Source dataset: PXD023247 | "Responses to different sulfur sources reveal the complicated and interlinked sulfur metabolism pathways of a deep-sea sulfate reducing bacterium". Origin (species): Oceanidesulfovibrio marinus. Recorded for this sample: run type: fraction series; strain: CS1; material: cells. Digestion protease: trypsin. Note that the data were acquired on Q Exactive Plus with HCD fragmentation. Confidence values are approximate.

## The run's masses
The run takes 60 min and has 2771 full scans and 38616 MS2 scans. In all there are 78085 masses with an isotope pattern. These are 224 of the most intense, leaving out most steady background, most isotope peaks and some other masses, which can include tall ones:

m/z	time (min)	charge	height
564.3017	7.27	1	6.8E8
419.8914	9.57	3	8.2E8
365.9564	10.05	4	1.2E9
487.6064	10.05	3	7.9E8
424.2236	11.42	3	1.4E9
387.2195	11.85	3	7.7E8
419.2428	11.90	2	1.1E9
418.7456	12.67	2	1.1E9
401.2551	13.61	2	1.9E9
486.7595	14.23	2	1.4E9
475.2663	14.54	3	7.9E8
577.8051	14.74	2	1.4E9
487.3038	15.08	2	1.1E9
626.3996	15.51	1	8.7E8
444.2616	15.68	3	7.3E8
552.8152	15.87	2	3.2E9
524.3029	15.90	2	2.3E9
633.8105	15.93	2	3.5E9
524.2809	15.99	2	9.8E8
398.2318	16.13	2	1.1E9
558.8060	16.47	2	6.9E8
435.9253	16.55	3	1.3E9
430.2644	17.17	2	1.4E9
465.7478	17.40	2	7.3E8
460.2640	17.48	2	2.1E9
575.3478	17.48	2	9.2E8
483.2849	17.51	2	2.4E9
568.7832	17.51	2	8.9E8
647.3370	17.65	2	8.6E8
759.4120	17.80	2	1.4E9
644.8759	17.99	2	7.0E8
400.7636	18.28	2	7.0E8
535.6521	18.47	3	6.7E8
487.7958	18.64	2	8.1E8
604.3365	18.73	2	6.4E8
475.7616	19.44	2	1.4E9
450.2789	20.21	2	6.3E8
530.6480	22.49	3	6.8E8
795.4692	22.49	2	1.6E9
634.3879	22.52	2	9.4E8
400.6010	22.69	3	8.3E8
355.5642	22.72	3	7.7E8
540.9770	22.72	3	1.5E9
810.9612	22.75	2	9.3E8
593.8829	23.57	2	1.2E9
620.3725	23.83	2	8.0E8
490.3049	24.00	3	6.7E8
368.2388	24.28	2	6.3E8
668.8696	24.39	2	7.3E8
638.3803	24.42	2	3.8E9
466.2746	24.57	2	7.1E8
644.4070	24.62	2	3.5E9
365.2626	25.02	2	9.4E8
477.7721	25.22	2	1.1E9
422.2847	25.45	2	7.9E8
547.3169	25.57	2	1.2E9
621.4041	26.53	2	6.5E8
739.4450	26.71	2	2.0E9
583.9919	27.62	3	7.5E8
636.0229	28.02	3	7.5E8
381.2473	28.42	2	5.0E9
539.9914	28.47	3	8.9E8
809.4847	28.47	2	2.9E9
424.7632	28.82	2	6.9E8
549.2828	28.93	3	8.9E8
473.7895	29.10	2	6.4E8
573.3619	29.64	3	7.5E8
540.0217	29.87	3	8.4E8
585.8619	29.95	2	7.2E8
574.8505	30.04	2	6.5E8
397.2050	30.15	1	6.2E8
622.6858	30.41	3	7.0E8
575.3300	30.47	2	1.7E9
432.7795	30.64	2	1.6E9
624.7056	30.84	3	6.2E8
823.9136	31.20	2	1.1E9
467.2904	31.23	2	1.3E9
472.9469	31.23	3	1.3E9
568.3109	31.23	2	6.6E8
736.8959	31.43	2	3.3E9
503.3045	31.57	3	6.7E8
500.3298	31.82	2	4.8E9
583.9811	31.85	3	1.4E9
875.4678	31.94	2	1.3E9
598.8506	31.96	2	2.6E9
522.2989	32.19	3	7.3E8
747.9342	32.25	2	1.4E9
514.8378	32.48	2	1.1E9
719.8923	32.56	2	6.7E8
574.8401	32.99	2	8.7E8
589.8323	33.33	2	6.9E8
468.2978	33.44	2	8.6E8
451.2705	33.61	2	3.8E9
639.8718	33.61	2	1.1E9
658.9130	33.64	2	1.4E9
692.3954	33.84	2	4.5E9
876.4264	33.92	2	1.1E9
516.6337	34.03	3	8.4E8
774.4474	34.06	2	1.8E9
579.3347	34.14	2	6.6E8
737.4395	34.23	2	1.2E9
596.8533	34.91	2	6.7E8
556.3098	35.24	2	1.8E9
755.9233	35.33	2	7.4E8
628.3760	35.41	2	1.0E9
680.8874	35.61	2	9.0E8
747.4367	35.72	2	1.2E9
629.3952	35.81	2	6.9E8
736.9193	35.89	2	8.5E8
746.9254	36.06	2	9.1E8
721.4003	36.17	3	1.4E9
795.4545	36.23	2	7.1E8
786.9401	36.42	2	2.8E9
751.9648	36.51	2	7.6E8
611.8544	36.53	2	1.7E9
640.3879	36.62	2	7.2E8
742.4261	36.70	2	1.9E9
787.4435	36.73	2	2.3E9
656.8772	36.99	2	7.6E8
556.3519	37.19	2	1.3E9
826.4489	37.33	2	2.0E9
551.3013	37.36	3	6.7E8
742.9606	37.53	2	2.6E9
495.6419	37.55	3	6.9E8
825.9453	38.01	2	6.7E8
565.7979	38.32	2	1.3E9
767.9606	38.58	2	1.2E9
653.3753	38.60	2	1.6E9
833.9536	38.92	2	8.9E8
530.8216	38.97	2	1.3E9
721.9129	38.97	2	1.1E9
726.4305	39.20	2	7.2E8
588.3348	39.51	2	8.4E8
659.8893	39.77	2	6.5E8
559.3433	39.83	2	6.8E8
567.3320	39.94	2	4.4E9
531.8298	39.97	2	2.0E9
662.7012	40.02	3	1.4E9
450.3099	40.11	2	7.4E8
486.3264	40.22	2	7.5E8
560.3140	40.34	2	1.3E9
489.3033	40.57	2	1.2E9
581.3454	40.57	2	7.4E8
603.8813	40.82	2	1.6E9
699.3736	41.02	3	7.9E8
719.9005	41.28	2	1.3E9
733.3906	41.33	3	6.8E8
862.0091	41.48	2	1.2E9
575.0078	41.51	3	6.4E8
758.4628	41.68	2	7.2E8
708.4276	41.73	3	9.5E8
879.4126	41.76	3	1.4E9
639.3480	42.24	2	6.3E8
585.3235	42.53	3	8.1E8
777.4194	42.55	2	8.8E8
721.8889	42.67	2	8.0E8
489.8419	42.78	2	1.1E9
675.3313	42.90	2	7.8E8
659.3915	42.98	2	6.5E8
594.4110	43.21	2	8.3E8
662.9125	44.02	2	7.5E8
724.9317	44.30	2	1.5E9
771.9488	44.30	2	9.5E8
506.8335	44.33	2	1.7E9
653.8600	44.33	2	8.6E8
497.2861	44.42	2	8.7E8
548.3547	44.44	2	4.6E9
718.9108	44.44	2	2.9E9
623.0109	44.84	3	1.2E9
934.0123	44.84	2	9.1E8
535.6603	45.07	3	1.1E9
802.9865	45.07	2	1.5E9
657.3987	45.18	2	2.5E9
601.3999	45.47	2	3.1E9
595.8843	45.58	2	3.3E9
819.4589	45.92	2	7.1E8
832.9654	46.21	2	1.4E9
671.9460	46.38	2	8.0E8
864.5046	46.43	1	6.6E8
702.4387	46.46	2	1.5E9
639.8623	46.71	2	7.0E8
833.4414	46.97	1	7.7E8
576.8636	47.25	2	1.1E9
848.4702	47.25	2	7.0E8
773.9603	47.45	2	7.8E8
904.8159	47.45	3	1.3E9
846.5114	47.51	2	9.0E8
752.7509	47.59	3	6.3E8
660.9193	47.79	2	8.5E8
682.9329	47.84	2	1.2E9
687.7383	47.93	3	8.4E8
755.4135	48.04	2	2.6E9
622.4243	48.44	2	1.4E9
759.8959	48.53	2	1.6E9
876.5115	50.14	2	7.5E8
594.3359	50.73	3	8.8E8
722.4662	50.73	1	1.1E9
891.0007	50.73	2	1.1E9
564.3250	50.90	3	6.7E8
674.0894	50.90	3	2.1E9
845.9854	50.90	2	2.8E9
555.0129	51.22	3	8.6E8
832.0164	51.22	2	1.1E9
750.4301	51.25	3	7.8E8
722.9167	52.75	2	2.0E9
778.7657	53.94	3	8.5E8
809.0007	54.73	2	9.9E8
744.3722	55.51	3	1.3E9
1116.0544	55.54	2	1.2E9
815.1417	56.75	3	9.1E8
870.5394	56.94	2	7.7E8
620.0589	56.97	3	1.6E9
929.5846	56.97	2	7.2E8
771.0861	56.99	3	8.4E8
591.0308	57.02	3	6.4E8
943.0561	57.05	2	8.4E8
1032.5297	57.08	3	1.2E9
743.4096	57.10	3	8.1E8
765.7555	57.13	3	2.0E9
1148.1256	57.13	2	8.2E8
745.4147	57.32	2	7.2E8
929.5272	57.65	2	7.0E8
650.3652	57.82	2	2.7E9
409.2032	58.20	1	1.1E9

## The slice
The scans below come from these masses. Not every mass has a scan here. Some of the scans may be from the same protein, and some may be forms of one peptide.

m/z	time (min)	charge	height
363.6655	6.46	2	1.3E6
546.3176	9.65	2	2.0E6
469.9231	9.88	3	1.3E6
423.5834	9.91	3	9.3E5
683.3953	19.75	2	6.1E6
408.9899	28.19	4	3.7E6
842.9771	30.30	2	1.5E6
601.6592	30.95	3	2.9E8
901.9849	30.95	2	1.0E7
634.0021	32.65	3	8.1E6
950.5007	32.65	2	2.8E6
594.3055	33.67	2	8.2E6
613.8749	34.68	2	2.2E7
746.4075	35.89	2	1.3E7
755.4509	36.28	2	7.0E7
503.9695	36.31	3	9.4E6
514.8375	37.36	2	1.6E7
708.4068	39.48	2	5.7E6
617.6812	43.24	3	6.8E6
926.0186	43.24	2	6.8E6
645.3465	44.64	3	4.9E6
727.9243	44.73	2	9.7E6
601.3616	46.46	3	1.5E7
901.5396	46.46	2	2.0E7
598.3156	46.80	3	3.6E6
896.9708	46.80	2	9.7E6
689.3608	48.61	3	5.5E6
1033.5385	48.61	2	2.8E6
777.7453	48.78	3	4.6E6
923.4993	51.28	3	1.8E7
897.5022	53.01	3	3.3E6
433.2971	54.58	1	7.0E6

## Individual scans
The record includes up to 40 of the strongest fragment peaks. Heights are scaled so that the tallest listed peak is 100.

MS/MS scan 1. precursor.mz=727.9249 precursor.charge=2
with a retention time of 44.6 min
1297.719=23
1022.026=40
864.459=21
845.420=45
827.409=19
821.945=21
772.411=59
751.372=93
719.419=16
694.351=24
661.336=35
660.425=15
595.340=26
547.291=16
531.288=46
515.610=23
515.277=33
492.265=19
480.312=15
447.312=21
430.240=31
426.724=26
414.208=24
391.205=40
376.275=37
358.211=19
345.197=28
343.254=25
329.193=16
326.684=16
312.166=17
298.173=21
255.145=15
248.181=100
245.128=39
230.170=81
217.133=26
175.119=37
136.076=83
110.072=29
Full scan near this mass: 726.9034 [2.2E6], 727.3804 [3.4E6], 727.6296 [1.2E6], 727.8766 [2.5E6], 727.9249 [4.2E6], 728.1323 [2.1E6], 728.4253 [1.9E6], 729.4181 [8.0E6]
Candidates, best first:
  [+229.1629]-DFFGVNVAK[+229.1629] 90%
Protein: Chemotaxis protein CheV (DQK91_09895, A0A6P1ZGT1)
Annotated peaks: 230.170 is cleaved tag, 345.197 is b1, 376.275 is y1, 447.312 is y2, 492.265 is b2, 660.425 is y4

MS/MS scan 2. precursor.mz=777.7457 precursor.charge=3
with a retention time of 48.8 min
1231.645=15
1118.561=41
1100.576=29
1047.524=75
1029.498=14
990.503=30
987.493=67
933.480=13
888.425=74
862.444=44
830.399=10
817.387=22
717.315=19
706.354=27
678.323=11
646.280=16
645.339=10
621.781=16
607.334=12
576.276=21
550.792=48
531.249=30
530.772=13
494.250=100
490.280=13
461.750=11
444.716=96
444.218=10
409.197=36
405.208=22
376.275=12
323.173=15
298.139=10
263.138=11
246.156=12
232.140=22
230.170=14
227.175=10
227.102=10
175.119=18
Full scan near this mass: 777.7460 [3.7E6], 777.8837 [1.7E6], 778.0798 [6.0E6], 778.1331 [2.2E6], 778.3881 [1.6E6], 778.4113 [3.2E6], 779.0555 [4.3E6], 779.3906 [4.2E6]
Candidates, best first:
  [+229.1629]-ESAQGDAVLLAGGAGVSELMAR 99%
Protein: Alpha-1,4-glucan:maltose-1-phosphate maltosyltransferase (glgE, A0ABX6NFE2)
Annotated peaks: 175.119 is y1, 227.175 is LL internal, 230.170 is cleaved tag, 246.156 is y2, 490.280 is y4, 645.339 is b4, 706.354 is y6, 817.387 is b6, 862.444 is y8, 888.425 is b7, 933.480 is y9, 987.493 is b8, 990.503 is y10, 1047.524 is y11, 1100.576 is b9, 1118.561 is y12, 1231.645 is y13
Probable co-eluting peptide: [+229.1629]-HAGADAGLC[+57.0215]C[+57.0215]LLPEANSLGAALADSPDGR [z=4] - 232.140 is y2, 444.218 is y4, 531.249 is y5, 646.280 is y6, 717.315 is y7, 830.399 is y8, 1029.498 is y11

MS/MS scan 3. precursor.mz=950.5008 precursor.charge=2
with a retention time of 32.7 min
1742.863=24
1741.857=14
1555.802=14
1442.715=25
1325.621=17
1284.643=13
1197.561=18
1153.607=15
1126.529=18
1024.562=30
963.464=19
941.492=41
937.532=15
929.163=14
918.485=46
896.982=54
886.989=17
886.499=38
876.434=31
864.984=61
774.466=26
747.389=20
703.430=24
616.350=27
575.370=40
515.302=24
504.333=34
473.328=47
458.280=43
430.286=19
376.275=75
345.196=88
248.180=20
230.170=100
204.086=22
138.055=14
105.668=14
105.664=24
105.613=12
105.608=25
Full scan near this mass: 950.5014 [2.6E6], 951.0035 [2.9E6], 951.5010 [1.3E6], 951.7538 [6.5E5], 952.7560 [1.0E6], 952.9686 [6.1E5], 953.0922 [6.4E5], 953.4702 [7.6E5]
Candidates, best first:
  [+229.1629]-DIGTMESYAQAQK[+229.1629] 99%
Protein: Nucleotidyltransferase family protein (E8L03_01215, A0ABX6NAK1)
Annotated peaks: 230.170 is cleaved tag, 345.196 is b1, 376.275 is y1, 430.286 is a2, 458.280 is b2, 504.333 is y2, 515.302 is b3, 575.370 is y3, 616.350 is b4, 703.430 is y4, 747.389 is b5, 774.466 is y5, 876.434 is b6, 937.532 is y6, 941.492 is prec-H2O^2+, 963.464 is b7, 1024.562 is y7, 1126.529 is b8, 1153.607 is y8, 1197.561 is b9, 1284.643 is y9, 1325.621 is b10, 1442.715 is y11, 1555.802 is y12

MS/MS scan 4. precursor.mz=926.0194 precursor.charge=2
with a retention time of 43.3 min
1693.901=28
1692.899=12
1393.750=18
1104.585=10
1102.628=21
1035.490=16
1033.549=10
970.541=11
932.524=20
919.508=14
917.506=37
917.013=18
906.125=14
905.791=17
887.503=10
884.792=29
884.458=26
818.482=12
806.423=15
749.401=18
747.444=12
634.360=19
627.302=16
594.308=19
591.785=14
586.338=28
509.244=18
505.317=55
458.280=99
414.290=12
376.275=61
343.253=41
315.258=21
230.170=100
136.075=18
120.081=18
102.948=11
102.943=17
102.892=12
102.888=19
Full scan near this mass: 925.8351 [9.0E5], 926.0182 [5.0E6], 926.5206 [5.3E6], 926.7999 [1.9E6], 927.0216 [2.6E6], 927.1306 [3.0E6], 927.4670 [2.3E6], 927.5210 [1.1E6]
Candidates, best first:
  [+229.1629]-LDQYGINALEEK[+229.1629] 99%
Protein: Plasma-membrane proton-efflux P-type ATPase (E8L03_08600, A0ABX6NEG7)
Annotated peaks: 136.075 is immonium Y, 230.170 is cleaved tag, 315.258 is a1, 343.253 is b1, 376.275 is y1, 458.280 is b2, 505.317 is y2, 586.338 is b3, 634.360 is y3, 747.444 is y4, 749.401 is b4, 806.423 is b5, 818.482 is y5, 917.013 is prec-H2O^2+, 917.506 is prec-NH3^2+, 919.508 is b6, 932.524 is y6, 1033.549 is b7, 1102.628 is y8, 1104.585 is b8, 1393.750 is y10

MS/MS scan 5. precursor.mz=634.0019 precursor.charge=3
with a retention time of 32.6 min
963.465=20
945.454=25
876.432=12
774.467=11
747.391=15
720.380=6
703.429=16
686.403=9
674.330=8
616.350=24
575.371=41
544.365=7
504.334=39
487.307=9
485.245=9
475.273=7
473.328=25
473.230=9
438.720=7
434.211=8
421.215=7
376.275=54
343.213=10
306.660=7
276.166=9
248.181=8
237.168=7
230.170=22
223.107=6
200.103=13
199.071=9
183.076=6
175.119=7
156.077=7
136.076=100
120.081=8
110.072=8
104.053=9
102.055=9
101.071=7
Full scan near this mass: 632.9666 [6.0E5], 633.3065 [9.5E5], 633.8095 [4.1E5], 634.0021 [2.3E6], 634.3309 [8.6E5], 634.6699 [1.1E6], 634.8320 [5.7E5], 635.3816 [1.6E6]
Same neutral mass as scan 3, in a different charge state and at about the same time. The peaks in common include scan 3's b5, b6, b7, y1, y2, y3, y4 and y5.
Candidates, best first:
  [+229.1629]-DIGTMESYAQAQK[+229.1629] 99%
Protein: Nucleotidyltransferase family protein (E8L03_01215, A0ABX6NAK1)
Annotated peaks: 101.071 is immonium Q, 102.055 is immonium E, 104.053 is immonium M, 136.076 is immonium Y, 200.103 is AQ internal, 230.170 is cleaved tag, 376.275 is y1, 487.307 is a3, 504.334 is y2, 575.371 is y3, 616.350 is b4, 686.403 is y4-NH3, 703.429 is y4, 747.391 is b5, 774.467 is y5, 876.432 is b6, 945.454 is b7-H2O, 963.465 is b7

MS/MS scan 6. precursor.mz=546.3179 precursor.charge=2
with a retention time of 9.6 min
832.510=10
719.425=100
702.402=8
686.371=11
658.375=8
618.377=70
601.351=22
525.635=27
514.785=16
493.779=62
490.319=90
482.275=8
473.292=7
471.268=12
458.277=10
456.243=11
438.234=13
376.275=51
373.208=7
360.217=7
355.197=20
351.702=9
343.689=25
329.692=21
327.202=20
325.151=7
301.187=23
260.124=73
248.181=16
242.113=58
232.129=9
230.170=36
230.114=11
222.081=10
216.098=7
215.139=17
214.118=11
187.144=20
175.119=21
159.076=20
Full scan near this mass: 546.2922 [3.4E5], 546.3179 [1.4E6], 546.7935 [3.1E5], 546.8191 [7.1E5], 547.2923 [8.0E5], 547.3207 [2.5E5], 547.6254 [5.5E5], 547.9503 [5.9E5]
Candidates, best first:
  TGTLTQNK[+229.1629] 99%
Protein: Plasma-membrane proton-efflux P-type ATPase (E8L03_08600, A0ABX6NEG7)
Annotated peaks: 159.076 is b2, 187.144 is TL-CO internal, 215.139 is TL internal, 230.114 is TQ internal, 230.170 is cleaved tag, 232.129 is a3, 242.113 is b3-H2O, 260.124 is b3, 351.702 is y4-NH3^2+, 355.197 is b4-H2O, 360.217 is y4^2+, 373.208 is b4, 376.275 is y1, 456.243 is b5-H2O, 458.277 is y6-H2O^2+, 473.292 is y2-NH3, 490.319 is y2, 601.351 is y3-NH3, 618.377 is y3, 702.402 is y4-NH3, 719.425 is y4, 832.510 is y5

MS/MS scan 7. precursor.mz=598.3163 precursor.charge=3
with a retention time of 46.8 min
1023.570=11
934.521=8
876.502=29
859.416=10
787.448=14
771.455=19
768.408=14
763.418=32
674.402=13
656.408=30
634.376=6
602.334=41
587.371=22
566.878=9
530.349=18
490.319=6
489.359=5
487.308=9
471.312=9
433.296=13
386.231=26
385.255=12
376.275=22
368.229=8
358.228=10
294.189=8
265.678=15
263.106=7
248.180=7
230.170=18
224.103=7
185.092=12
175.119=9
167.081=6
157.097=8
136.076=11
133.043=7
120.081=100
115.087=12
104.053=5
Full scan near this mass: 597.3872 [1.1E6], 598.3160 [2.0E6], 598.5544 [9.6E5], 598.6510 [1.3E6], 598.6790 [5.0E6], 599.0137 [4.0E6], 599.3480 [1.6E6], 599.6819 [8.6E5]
Candidates, best first:
  [+229.1629]-SAVDPC[+57.0215]FMGTIPLR 99%
Protein: Chemotaxis protein CheV (DQK91_09895, A0A6P1ZGT1)
Annotated peaks: 104.053 is immonium M, 120.081 is immonium F, 133.043 is immonium C(cam), 175.119 is y1, 230.170 is cleaved tag, 368.229 is y3-NH3, 385.255 is y3, 487.308 is b3, 602.334 is b4, 656.408 is y6, 787.448 is y7, 859.416 is b6, 934.521 is y8
Probable co-eluting peptide: [+229.1629]-QIYELFPSGPGK[+229.1629] [z=3] - 376.275 is y1, 433.296 is y2, 471.312 is b2, 530.349 is y3, 587.371 is y4, 634.376 is b3, 674.402 is y5, 763.418 is b4, 771.455 is y6, 876.502 is b5, 1023.570 is b6

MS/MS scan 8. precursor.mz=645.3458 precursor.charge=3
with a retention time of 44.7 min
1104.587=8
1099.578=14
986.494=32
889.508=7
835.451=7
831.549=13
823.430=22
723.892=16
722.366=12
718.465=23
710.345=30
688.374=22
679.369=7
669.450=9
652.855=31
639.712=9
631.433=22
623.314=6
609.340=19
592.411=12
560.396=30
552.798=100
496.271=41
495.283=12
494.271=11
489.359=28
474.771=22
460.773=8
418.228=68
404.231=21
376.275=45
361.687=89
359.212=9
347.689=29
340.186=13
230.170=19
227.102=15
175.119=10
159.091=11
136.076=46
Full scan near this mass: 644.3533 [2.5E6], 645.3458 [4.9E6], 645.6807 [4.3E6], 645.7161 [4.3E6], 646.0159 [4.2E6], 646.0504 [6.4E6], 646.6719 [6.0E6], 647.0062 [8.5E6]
Candidates, best first:
  [+229.1629]-EHPEIIYLSEAFTR 99%
Protein: Alpha-1,4-glucan:maltose-1-phosphate maltosyltransferase (glgE, A0ABX6NFE2)
Annotated peaks: 136.076 is immonium Y, 175.119 is y1, 227.102 is PE internal, 230.170 is cleaved tag, 340.186 is PEI internal, 359.212 is b1, 361.687 is b4^2+, 418.228 is b5^2+, 474.771 is b6^2+, 494.271 is y4, 496.271 is b2, 623.314 is y5, 710.345 is y6, 722.366 is b4, 823.430 is y7, 835.451 is b5, 986.494 is y8, 1099.578 is y9

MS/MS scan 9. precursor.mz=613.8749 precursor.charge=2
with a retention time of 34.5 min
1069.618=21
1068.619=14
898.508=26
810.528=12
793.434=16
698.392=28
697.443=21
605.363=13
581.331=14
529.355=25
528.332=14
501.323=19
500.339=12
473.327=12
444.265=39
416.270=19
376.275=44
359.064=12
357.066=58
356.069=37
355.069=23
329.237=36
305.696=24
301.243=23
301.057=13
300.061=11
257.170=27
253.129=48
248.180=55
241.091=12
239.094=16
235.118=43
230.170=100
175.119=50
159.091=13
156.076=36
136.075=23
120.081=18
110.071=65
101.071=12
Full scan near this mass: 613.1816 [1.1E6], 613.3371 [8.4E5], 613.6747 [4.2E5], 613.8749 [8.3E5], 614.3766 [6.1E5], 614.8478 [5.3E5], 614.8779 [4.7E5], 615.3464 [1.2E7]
Candidates, best first:
  [+229.1629]-VSLPALQNR 99%
Protein: NAD(P)/FAD-dependent oxidoreductase (E8L03_06070, A0ABX6NKQ7)
Annotated peaks: 101.071 is immonium Q, 175.119 is y1, 230.170 is cleaved tag, 301.243 is a1, 329.237 is b1, 416.270 is b2, 529.355 is b3, 605.363 is prec-NH3^2+, 697.443 is b5, 698.392 is y6, 810.528 is b6, 898.508 is y8

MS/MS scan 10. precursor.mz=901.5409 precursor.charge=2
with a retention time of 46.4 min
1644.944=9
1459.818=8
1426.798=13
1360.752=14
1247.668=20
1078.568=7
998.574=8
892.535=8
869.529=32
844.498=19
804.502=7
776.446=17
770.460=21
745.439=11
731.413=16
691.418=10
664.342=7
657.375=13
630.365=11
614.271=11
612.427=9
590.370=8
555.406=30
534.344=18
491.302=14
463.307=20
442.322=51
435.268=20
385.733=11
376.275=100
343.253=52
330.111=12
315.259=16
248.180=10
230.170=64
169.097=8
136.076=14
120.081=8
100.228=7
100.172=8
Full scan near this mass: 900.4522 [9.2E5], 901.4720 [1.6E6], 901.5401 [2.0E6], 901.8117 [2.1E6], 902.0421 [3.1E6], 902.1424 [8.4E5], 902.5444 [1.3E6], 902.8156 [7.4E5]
Candidates, best first:
  [+229.1629]-LVIGGAEELTVDK[+229.1629] 99%
Protein: Transcriptional regulator MraZ (mraZ, A0A6P1ZMY5)
Annotated peaks: 230.170 is cleaved tag, 315.259 is a1, 343.253 is b1, 376.275 is y1, 442.322 is b2, 491.302 is y2, 555.406 is b3, 590.370 is y3, 612.427 is b4, 691.418 is y4, 804.502 is y5, 869.529 is b7, 892.535 is prec-H2O^2+, 998.574 is b8, 1247.668 is y10, 1360.752 is y11, 1426.798 is b12, 1459.818 is y12

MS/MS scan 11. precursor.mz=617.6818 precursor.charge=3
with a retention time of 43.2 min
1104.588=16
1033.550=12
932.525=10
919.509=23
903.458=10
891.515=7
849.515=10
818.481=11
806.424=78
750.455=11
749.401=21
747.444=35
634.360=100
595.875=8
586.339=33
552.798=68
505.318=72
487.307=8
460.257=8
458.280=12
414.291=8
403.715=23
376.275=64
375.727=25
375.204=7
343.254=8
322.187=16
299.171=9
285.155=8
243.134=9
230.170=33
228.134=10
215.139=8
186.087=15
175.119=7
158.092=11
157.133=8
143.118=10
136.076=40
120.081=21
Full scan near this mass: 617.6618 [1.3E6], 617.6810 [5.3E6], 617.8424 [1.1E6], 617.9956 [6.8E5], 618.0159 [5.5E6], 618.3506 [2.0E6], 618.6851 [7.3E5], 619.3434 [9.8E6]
The same neutral mass as scan 4, at another charge and at about the same time. Recurring here: that scan's b7, b8, y1, y2, y3, y4, y5 and y6.
Candidates, best first:
  [+229.1629]-LDQYGINALEEK[+229.1629] 99%
Protein: Plasma-membrane proton-efflux P-type ATPase (E8L03_08600, A0ABX6NEG7)
Annotated peaks: 136.076 is immonium Y, 158.092 is NA-CO internal, 186.087 is NA internal, 215.139 is LE-CO internal, 228.134 is IN internal, 230.170 is cleaved tag, 243.134 is LE internal, 285.155 is GIN internal, 299.171 is INA internal, 343.254 is b1, 376.275 is y1, 458.280 is b2, 487.307 is y2-H2O, 505.318 is y2, 586.339 is b3, 634.360 is y3, 747.444 is y4, 749.401 is b4, 806.424 is b5, 818.481 is y5, 891.515 is a6, 919.509 is b6, 932.525 is y6, 1033.550 is b7, 1104.588 is b8

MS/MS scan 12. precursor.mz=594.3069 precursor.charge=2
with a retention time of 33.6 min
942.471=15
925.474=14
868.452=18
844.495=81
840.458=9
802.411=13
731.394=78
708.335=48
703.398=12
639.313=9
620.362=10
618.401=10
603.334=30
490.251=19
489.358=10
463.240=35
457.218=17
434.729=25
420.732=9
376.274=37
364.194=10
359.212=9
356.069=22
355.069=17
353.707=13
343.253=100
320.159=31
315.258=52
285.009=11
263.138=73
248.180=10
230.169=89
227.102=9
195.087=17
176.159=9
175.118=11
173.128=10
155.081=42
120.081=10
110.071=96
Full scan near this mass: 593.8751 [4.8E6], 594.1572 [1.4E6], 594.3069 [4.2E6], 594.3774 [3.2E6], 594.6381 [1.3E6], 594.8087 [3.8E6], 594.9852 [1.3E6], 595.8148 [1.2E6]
Candidates, best first:
  [+229.1629]-EMLQHGPF 99%
Protein: Nucleotidyltransferase family protein (E8L03_01215, A0ABX6NAK1)
Annotated peaks: 110.071 is immonium H, 120.081 is immonium F, 230.169 is cleaved tag, 263.138 is y2, 320.159 is y3, 359.212 is b1, 434.729 is b5^2+, 457.218 is y4, 463.240 is b6^2+, 490.251 is b2, 603.334 is b3, 703.398 is a4, 731.394 is b4, 840.458 is a5, 868.452 is b5, 925.474 is b6

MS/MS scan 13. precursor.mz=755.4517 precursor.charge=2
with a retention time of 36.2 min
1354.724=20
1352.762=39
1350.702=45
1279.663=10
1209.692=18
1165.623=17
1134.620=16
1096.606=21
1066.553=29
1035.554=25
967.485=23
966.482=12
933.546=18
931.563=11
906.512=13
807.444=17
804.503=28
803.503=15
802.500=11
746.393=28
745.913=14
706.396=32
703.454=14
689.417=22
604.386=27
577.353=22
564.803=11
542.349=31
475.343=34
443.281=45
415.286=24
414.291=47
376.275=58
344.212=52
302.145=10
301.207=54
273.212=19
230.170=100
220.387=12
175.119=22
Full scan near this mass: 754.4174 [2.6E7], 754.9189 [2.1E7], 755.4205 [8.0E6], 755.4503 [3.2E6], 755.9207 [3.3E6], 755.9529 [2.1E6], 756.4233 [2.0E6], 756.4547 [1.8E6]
Candidates, best first:
  [+229.1629]-ALYETVEVK[+229.1629] 99%
Protein: Alpha-1,4-glucan:maltose-1-phosphate maltosyltransferase (glgE, A0ABX6NFE2)
Annotated peaks: 230.170 is cleaved tag, 273.212 is a1, 301.207 is b1, 376.275 is y1, 414.291 is b2, 475.343 is y2, 577.353 is b3, 604.386 is y3, 703.454 is y4, 706.396 is b4, 804.503 is y5, 807.444 is b5, 906.512 is b6, 933.546 is y6, 1035.554 is b7, 1096.606 is y7, 1134.620 is b8, 1209.692 is y8
Probable co-eluting peptide: [+229.1629]-NVVFIQC[+57.0215]VGSR [z=2] - 175.119 is y1, 443.281 is b2, 542.349 is b3, 689.417 is b4, 802.500 is b5, 966.482 is y8

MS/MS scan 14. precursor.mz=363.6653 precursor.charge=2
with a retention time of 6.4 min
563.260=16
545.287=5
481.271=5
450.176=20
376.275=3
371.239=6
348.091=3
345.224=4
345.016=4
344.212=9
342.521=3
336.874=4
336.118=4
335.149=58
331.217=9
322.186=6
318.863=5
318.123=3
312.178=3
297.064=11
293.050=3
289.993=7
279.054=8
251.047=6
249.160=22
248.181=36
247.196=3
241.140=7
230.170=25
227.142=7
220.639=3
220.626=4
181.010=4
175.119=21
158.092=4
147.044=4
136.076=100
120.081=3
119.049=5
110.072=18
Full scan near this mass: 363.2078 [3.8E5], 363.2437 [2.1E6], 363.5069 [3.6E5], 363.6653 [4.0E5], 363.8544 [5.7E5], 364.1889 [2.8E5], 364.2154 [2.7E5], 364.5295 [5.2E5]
Candidates, best first: no reliable match

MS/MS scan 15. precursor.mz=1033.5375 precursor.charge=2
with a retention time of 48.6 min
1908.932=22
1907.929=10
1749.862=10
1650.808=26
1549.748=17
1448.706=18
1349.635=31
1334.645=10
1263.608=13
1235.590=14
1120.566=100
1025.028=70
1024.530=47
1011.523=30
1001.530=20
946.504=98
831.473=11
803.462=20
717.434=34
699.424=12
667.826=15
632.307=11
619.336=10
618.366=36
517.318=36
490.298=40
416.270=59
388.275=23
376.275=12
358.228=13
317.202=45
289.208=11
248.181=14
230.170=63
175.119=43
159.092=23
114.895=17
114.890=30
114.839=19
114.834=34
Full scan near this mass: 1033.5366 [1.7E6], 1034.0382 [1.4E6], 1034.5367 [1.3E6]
Candidates, best first:
  [+229.1629]-SVTTVNDGMEALETLTR 99%
Protein: Chemotaxis protein CheV (DQK91_09895, A0A6P1ZGT1)
Annotated peaks: 175.119 is y1, 230.170 is cleaved tag, 289.208 is a1, 317.202 is b1, 388.275 is a2, 416.270 is b2, 490.298 is y4, 517.318 is b3, 618.366 is b4, 619.336 is y5, 699.424 is b5-H2O, 717.434 is b5, 803.462 is y7, 831.473 is b6, 946.504 is b7, 1024.530 is prec-H2O^2+, 1025.028 is prec-NH3^2+, 1120.566 is y10, 1235.590 is y11, 1263.608 is b10, 1334.645 is b11, 1349.635 is y12, 1448.706 is y13, 1549.748 is y14, 1650.808 is y15, 1749.862 is y16

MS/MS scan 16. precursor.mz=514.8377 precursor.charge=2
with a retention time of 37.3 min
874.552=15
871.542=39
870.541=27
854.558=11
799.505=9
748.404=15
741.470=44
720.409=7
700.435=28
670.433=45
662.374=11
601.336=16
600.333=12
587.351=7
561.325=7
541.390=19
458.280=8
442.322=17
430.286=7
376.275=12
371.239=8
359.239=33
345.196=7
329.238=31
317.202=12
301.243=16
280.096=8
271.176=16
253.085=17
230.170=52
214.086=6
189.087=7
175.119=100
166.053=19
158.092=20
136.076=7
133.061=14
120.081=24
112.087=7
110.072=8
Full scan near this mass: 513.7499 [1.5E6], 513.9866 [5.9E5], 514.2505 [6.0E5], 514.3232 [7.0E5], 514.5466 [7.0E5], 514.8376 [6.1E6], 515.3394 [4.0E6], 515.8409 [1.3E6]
Candidates, best first:
  [+229.1629]-VLVEALR 99%
Protein: Leucine-binding protein domain-containing protein (DQK91_04865, A0A6P1ZKL9)
Annotated peaks: 112.087 is immonium R-NH3, 158.092 is y1-NH3, 175.119 is y1, 230.170 is cleaved tag, 271.176 is y2-NH3, 301.243 is a1, 329.238 is b1, 359.239 is y3, 442.322 is b2, 541.390 is b3, 587.351 is y5, 670.433 is b4, 700.435 is y6, 741.470 is b5, 854.558 is b6

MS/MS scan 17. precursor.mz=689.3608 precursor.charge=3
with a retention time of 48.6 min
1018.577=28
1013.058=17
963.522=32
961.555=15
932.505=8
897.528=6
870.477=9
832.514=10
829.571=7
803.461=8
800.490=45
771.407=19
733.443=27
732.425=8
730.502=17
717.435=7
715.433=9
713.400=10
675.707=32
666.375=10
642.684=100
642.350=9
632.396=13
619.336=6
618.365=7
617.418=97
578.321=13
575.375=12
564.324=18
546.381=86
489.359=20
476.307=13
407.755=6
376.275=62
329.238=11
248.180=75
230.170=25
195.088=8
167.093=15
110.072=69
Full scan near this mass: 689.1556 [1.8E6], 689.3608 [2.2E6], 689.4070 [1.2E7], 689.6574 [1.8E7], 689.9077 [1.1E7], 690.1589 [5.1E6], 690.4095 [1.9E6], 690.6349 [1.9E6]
The same neutral mass as scan 15, at another charge and at about the same time. Recurring here: scan 15's b4, b5, y5 and y7.
Candidates, best first:
  [+229.1629]-SVTTVNDGMEALETLTR 90%
Protein: Chemotaxis protein CheV (DQK91_09895, A0A6P1ZGT1)
Annotated peaks: 230.170 is cleaved tag, 618.365 is b4, 619.336 is y5, 717.435 is b5, 732.425 is y6, 803.461 is y7, 932.505 is y8

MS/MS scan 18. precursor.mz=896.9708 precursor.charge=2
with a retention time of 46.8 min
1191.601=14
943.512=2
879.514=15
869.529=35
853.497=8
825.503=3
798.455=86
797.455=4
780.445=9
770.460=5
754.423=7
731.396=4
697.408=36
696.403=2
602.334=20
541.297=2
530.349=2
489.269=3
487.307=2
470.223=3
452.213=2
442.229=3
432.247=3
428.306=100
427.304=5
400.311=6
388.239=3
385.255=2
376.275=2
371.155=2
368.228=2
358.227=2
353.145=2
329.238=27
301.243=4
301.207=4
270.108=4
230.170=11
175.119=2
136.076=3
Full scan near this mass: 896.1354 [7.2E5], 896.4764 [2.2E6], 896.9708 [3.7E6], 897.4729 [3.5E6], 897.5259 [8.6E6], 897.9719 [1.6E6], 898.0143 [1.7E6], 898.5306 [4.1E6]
Same neutral mass as scan 7, at another charge and at about the same time. Recurring here: that scan's b3, b4, y1 and y3.
Candidates, best first:
  [+229.1629]-SAVDPC[+57.0215]FMGTIPLR 90%
Protein: Chemotaxis protein CheV (DQK91_09895, A0A6P1ZGT1)
Annotated peaks: 175.119 is y1, 230.170 is cleaved tag, 368.228 is y3-NH3, 385.255 is y3, 388.239 is b2, 487.307 is b3, 602.334 is b4, 1191.601 is y10

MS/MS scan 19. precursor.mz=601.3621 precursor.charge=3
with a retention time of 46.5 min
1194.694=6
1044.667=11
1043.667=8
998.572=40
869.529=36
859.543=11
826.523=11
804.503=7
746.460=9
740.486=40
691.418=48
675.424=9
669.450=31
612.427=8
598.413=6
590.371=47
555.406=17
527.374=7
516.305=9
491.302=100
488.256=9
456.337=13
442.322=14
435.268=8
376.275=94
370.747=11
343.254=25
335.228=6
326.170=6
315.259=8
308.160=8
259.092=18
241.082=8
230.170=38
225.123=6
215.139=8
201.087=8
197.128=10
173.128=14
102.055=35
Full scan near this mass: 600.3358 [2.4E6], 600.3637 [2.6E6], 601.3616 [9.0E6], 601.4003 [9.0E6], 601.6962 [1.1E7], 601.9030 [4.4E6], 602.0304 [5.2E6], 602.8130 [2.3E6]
Same neutral mass as scan 10, at another charge and at about the same time. Recurring here: that scan's b4, b7, b8, y1, y2, y3, y4 and y5.
Candidates, best first:
  [+229.1629]-LVIGGAEELTVDK[+229.1629] 99%
Protein: Transcriptional regulator MraZ (mraZ, A0A6P1ZMY5)
Annotated peaks: 102.055 is immonium E, 197.128 is LT-H2O internal, 201.087 is AE internal, 215.139 is LT internal, 230.170 is cleaved tag, 241.082 is EE-H2O internal, 259.092 is EE internal, 315.259 is a1, 343.254 is b1, 376.275 is y1, 442.322 is b2, 491.302 is y2, 555.406 is b3, 590.371 is y3, 612.427 is b4, 669.450 is b5, 691.418 is y4, 740.486 is b6, 804.503 is y5, 869.529 is b7, 998.572 is b8, 1194.694 is b10-H2O
Probable co-eluting peptide: [+229.1629]-LLAALDK[+229.1629] [z=2] - 456.337 is b2, 527.374 is b3, 598.413 is b4, 675.424 is y4, 746.460 is y5, 826.523 is b6, 859.543 is y6

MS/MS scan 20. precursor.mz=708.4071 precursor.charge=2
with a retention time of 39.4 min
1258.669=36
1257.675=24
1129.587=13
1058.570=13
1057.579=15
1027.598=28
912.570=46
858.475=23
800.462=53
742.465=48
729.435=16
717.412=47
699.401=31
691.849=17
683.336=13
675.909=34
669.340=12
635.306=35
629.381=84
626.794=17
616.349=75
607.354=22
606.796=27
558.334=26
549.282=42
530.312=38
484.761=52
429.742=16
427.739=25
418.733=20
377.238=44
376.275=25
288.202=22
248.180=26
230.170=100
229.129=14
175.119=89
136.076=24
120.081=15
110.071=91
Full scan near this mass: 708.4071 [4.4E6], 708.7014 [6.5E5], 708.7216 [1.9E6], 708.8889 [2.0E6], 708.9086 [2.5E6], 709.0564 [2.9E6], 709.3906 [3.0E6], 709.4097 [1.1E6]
Candidates, best first:
  [+229.1629]-GTLDIEQALAR 99%
Protein: Leucine-binding protein domain-containing protein (DQK91_04865, A0A6P1ZKL9)
Annotated peaks: 175.119 is y1, 229.129 is y2-NH3, 230.170 is cleaved tag, 558.334 is y5, 616.349 is b4, 699.401 is prec-H2O^2+, 729.435 is b5, 800.462 is y7, 858.475 is b6, 1057.579 is b8

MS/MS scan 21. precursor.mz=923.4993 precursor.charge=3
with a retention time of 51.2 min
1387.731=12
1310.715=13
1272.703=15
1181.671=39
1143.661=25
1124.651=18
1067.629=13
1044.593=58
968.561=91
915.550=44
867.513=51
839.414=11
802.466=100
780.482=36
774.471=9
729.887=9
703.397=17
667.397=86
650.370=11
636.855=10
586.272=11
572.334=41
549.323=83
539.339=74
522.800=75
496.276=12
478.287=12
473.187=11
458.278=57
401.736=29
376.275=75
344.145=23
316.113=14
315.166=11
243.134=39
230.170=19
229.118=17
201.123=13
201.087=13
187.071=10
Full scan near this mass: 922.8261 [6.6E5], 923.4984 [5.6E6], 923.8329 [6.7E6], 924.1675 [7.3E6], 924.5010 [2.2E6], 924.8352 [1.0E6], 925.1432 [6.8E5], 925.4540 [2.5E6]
Candidates, best first:
  [+229.1629]-FTAPGVLEVEDAEGGVTSIQYK[+229.1629] 99%
Protein: NAD(P)/FAD-dependent oxidoreductase (E8L03_06070, A0ABX6NKQ7)
Annotated peaks: 187.071 is DA internal, 201.087 is AE internal, 201.123 is VT internal, 229.118 is EV internal, 230.170 is cleaved tag, 243.134 is LE internal, 315.166 is GGVT internal, 316.113 is EDA internal, 344.145 is VED internal, 376.275 is y1, 473.187 is EVED internal, 478.287 is b2, 496.276 is PGVLE internal, 539.339 is y2, 549.323 is b3, 650.370 is y3-NH3, 667.397 is y3, 703.397 is b5, 774.471 is a6, 780.482 is y4, 802.466 is b6, 867.513 is y5, 915.550 is b7, 968.561 is y6, 1044.593 is b8, 1067.629 is y7, 1124.651 is y8, 1143.661 is b9, 1181.671 is y9, 1272.703 is b10, 1310.715 is y10, 1387.731 is b11

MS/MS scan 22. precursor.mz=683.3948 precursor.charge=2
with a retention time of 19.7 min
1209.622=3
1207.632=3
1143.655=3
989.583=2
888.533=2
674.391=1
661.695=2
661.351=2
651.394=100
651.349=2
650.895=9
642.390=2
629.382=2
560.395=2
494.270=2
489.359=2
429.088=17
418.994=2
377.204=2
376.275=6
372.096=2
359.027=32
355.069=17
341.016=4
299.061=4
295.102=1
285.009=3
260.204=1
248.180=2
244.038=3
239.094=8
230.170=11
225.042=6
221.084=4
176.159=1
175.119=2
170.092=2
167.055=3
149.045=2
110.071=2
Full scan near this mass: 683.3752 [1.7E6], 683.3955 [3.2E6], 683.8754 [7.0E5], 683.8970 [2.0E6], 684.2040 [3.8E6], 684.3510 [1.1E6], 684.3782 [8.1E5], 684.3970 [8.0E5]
Candidates, best first:
  [+229.1629]-M[+15.9949]TAQEALK[+229.1629] 90%
Protein: D-galactarate dehydratase (E8L03_07380, A0ABX6NG70)
Annotated peaks: 230.170 is cleaved tag, 376.275 is y1, 377.204 is b1, 489.359 is y2, 560.395 is y3, 651.394 is prec-CH4SO^2+, 674.391 is prec-H2O^2+, 888.533 is y6, 989.583 is y7

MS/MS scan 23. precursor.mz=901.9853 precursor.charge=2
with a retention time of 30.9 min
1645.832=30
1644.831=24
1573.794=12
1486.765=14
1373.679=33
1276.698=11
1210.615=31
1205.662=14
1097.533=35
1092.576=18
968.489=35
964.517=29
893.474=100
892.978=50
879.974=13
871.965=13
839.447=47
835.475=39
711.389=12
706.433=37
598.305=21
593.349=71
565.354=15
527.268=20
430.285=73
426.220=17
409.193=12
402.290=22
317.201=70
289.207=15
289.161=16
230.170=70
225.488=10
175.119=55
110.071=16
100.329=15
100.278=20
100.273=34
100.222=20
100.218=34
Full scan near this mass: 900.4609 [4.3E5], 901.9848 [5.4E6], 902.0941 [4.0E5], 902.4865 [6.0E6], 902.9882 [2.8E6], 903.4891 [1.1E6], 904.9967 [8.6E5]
Candidates, best first:
  [+229.1629]-SLYLEEGALATHNR 99%
Protein: 3-methyl-2-oxobutanoate dehydrogenase subunit VorB (vorB, A0A6P1ZL90)
Annotated peaks: 110.071 is immonium H, 175.119 is y1, 230.170 is cleaved tag, 289.161 is y2, 289.207 is a1, 317.201 is b1, 402.290 is a2, 409.193 is y3-NH3, 426.220 is y3, 430.285 is b2, 527.268 is y4, 565.354 is a3, 593.349 is b3, 598.305 is y5, 706.433 is b4, 711.389 is y6, 835.475 is b5, 839.447 is y8, 892.978 is prec-H2O^2+, 893.474 is prec-NH3^2+, 964.517 is b6, 968.489 is y9, 1092.576 is b8, 1097.533 is y10, 1205.662 is b9, 1210.615 is y11, 1276.698 is b10, 1373.679 is y12, 1486.765 is y13

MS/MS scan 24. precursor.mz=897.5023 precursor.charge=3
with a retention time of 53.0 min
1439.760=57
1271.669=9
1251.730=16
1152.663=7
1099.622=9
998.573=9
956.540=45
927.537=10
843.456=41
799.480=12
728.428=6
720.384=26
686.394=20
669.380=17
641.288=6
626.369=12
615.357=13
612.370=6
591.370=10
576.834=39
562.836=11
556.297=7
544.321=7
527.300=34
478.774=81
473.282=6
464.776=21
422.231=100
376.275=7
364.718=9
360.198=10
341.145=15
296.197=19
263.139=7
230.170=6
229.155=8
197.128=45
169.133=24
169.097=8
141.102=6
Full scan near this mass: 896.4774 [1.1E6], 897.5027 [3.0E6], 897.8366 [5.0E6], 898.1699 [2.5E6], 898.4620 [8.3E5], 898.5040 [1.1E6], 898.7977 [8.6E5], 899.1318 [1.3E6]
Candidates, best first:
  [+229.1629]-TFLHDIPVVPAGDTAQLAAALGQR 99%
Protein: rRNA adenine dimethylase (DQK91_10800, A0A6P1ZJD7)
Annotated peaks: 141.102 is PA-CO internal, 169.097 is PA internal, 169.133 is PV-CO internal, 197.128 is PV internal, 230.170 is cleaved tag, 296.197 is PVV internal, 341.145 is PAGD internal, 360.198 is y3, 364.718 is b4^2+, 422.231 is b5^2+, 473.282 is y4, 478.774 is b6^2+, 527.300 is b7^2+, 544.321 is y5, 576.834 is b8^2+, 591.370 is b3, 615.357 is y6, 626.369 is b9^2+, 686.394 is y7, 720.384 is y15^2+, 728.428 is b4, 799.480 is y8, 843.456 is b5, 927.537 is y9, 956.540 is b6, 998.573 is y10, 1099.622 is y11, 1152.663 is b8, 1251.730 is b9, 1271.669 is y13, 1439.760 is y15

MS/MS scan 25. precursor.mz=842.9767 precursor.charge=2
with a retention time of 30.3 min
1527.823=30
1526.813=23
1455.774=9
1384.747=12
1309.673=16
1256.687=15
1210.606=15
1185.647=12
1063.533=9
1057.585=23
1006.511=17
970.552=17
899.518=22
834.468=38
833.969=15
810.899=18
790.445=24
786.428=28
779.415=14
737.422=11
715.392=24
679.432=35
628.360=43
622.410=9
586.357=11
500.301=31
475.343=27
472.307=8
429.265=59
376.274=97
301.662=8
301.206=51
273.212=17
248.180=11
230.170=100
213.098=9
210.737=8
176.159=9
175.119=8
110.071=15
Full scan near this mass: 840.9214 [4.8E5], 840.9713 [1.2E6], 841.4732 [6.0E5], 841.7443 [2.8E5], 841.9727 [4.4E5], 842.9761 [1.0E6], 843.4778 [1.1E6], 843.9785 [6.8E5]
Candidates, best first:
  [+229.1629]-AQAQSAGYGFVK[+229.1629] 99%
Protein: NAD(P)/FAD-dependent oxidoreductase (E8L03_06070, A0ABX6NKQ7)
Annotated peaks: 230.170 is cleaved tag, 273.212 is a1, 301.206 is b1, 376.274 is y1, 429.265 is b2, 472.307 is a3, 475.343 is y2, 500.301 is b3, 622.410 is y3, 628.360 is b4, 679.432 is y4, 715.392 is b5, 786.428 is b6, 833.969 is prec-H2O^2+, 899.518 is y6, 970.552 is y7, 1006.511 is b8, 1057.585 is y8, 1063.533 is b9, 1185.647 is y9, 1210.606 is b10, 1256.687 is y10, 1309.673 is b11, 1384.747 is y11

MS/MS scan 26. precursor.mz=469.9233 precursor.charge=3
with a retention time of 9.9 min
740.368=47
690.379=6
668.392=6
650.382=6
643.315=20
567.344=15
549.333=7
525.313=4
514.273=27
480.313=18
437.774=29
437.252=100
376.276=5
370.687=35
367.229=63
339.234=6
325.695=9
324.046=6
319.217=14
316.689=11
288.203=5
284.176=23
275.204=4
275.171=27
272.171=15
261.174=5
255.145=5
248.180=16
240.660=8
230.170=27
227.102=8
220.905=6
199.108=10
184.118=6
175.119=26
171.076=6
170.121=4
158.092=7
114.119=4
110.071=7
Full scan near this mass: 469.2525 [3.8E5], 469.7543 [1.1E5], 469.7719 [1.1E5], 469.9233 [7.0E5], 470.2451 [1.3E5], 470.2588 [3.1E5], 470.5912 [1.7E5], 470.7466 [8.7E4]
Candidates, best first:
  [+229.1629]-HLSTPENQPR 99%
Protein: Plasma-membrane proton-efflux P-type ATPase (E8L03_08600, A0ABX6NEG7)
Annotated peaks: 110.071 is immonium H, 158.092 is y1-NH3, 175.119 is y1, 184.118 is b1^2+, 199.108 is TP internal, 227.102 is PE internal, 230.170 is cleaved tag, 240.660 is b2^2+, 255.145 is y2-NH3, 272.171 is y2, 275.171 is b3-H2O^2+, 284.176 is b3^2+, 325.695 is b4-H2O^2+, 339.234 is a1, 367.229 is b1, 370.687 is y6^2+, 480.313 is b2, 514.273 is y4, 549.333 is b3-H2O, 567.344 is b3, 643.315 is y5, 650.382 is b4-H2O, 668.392 is b4, 740.368 is y6

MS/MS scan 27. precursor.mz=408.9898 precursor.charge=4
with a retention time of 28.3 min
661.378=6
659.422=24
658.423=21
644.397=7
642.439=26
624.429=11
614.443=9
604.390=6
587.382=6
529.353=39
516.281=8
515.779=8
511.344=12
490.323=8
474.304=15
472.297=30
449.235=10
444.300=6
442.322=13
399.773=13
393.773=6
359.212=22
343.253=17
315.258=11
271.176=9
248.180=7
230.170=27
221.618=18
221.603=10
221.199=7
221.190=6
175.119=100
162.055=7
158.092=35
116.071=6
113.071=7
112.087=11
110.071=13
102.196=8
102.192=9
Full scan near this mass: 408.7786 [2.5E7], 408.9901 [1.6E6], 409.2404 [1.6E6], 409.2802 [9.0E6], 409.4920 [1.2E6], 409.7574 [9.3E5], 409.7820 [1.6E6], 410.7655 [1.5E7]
Candidates, best first:
  [+229.1629]-ELLGTGGTLLHHR 30%
Protein: Nucleotidyltransferase family protein (E8L03_01215, A0ABX6NAK1), if the peptide is right
Annotated peaks: 110.071 is immonium H, 112.087 is immonium R-NH3, 158.092 is y1-NH3, 175.119 is y1, 230.170 is cleaved tag, 359.212 is b1, 444.300 is a2, 449.235 is y3, 472.297 is b2, 515.779 is y10-H2O^2+, 516.281 is y10-H2O^2+ isotope, 661.378 is b11^2+

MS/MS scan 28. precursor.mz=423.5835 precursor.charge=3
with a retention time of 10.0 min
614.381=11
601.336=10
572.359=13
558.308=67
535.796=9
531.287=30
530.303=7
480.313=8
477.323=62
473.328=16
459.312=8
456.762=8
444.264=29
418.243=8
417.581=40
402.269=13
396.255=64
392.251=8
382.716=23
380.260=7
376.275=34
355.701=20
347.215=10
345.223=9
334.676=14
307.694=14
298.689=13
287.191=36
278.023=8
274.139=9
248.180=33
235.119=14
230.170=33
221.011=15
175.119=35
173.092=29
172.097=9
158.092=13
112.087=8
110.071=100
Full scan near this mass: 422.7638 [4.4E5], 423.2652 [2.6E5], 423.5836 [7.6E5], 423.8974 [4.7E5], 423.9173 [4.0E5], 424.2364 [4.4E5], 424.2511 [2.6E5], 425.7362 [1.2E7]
Candidates, best first:
  [+229.1629]-VDNPHTK[+229.1629] 95%
Protein: Alpha-1,4-glucan:maltose-1-phosphate maltosyltransferase (glgE, A0ABX6NFE2)
Annotated peaks: 110.071 is immonium H, 230.170 is cleaved tag, 235.119 is PH internal, 298.689 is y3-H2O^2+, 307.694 is y3^2+, 347.215 is y4-H2O^2+, 376.275 is y1, 417.581 is prec-H2O^3+, 444.264 is b2, 459.312 is y2-H2O, 477.323 is y2, 558.308 is b3, 614.381 is y3

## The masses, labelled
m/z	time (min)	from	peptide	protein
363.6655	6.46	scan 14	not assigned	-
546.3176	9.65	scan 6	TGTLTQNK[+229.1629]	Plasma-membrane proton-efflux P-type ATPase (A0ABX6NEG7)
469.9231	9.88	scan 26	[+229.1629]-HLSTPENQPR	Plasma-membrane proton-efflux P-type ATPase (A0ABX6NEG7)
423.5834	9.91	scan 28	[+229.1629]-VDNPHTK[+229.1629]	glgE
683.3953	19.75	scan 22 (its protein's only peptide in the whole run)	[+229.1629]-M[+15.9949]TAQEALK[+229.1629]	D-galactarate dehydratase (A0ABX6NG70) (rests on one peptide)
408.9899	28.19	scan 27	[+229.1629]-ELLGTGGTLLHHR (only a guess)	Nucleotidyltransferase family protein (A0ABX6NAK1), if the peptide is right
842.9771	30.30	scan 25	[+229.1629]-AQAQSAGYGFVK[+229.1629]	NAD(P)/FAD-dependent oxidoreductase (A0ABX6NKQ7)
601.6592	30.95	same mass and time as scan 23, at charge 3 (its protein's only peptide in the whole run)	[+229.1629]-SLYLEEGALATHNR	vorB (rests on one peptide)
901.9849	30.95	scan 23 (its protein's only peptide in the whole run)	[+229.1629]-SLYLEEGALATHNR	vorB (rests on one peptide)
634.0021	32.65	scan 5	[+229.1629]-DIGTMESYAQAQK[+229.1629]	Nucleotidyltransferase family protein (A0ABX6NAK1)
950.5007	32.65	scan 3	[+229.1629]-DIGTMESYAQAQK[+229.1629]	Nucleotidyltransferase family protein (A0ABX6NAK1)
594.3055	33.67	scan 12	[+229.1629]-EMLQHGPF	Nucleotidyltransferase family protein (A0ABX6NAK1)
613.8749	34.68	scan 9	[+229.1629]-VSLPALQNR	NAD(P)/FAD-dependent oxidoreductase (A0ABX6NKQ7)
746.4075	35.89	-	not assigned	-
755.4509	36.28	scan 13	[+229.1629]-ALYETVEVK[+229.1629]	glgE
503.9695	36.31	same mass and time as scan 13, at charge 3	[+229.1629]-ALYETVEVK[+229.1629]	glgE
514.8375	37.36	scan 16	[+229.1629]-VLVEALR	Leucine-binding protein domain-containing protein (A0A6P1ZKL9)
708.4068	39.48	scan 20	[+229.1629]-GTLDIEQALAR	Leucine-binding protein domain-containing protein (A0A6P1ZKL9)
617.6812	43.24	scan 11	[+229.1629]-LDQYGINALEEK[+229.1629]	Plasma-membrane proton-efflux P-type ATPase (A0ABX6NEG7)
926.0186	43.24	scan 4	[+229.1629]-LDQYGINALEEK[+229.1629]	Plasma-membrane proton-efflux P-type ATPase (A0ABX6NEG7)
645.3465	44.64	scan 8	[+229.1629]-EHPEIIYLSEAFTR	glgE
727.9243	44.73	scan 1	[+229.1629]-DFFGVNVAK[+229.1629]	Chemotaxis protein CheV (A0A6P1ZGT1)
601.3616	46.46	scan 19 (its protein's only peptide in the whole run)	[+229.1629]-LVIGGAEELTVDK[+229.1629]	mraZ (rests on one peptide)
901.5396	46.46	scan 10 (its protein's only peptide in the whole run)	[+229.1629]-LVIGGAEELTVDK[+229.1629]	mraZ (rests on one peptide)
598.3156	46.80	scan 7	[+229.1629]-SAVDPC[+57.0215]FMGTIPLR	Chemotaxis protein CheV (A0A6P1ZGT1)
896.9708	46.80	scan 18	[+229.1629]-SAVDPC[+57.0215]FMGTIPLR	Chemotaxis protein CheV (A0A6P1ZGT1)
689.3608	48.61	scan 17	[+229.1629]-SVTTVNDGMEALETLTR	Chemotaxis protein CheV (A0A6P1ZGT1)
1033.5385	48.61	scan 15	[+229.1629]-SVTTVNDGMEALETLTR	Chemotaxis protein CheV (A0A6P1ZGT1)
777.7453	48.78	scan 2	[+229.1629]-ESAQGDAVLLAGGAGVSELMAR	glgE
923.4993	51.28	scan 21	[+229.1629]-FTAPGVLEVEDAEGGVTSIQYK[+229.1629]	NAD(P)/FAD-dependent oxidoreductase (A0ABX6NKQ7)
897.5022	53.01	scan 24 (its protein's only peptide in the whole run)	[+229.1629]-TFLHDIPVVPAGDTAQLAAALGQR	rRNA adenine dimethylase (A0A6P1ZJD7) (rests on one peptide)
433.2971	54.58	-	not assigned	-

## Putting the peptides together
- Scans 1, 7, 15, 17 and 18: 3 peptides of Chemotaxis protein CheV (DQK91_09895, A0A6P1ZGT1). These scans cover residues 35-43, 58-71 and 207-223 of its 315 residues.
- Scans 2, 8, 13 and 28: 4 peptides of Alpha-1,4-glucan:maltose-1-phosphate maltosyltransferase (glgE, A0ABX6NFE2). These scans cover residues 27-35, 149-170, 378-384 and 399-412 of its 664 residues.
- Scans 3, 5 and 12: 2 peptides of Nucleotidyltransferase family protein (E8L03_01215, A0ABX6NAK1). These scans cover residues 99-106 and 222-234 of its 250 residues. Scan 27 may belong here too.
- Scans 4, 6, 11 and 26: 3 peptides of Plasma-membrane proton-efflux P-type ATPase (E8L03_08600, A0ABX6NEG7). These scans cover residues 36-47, 317-324 and 805-814 of its 830 residues.
- Scans 9, 21 and 25: 3 peptides of NAD(P)/FAD-dependent oxidoreductase (E8L03_06070, A0ABX6NKQ7). These scans cover residues 79-87, 117-138 and 383-394 of its 458 residues.
- Scans 16 and 20: 2 peptides of Leucine-binding protein domain-containing protein (DQK91_04865, A0A6P1ZKL9). These scans cover residues 206-216 and 322-328 of its 418 residues.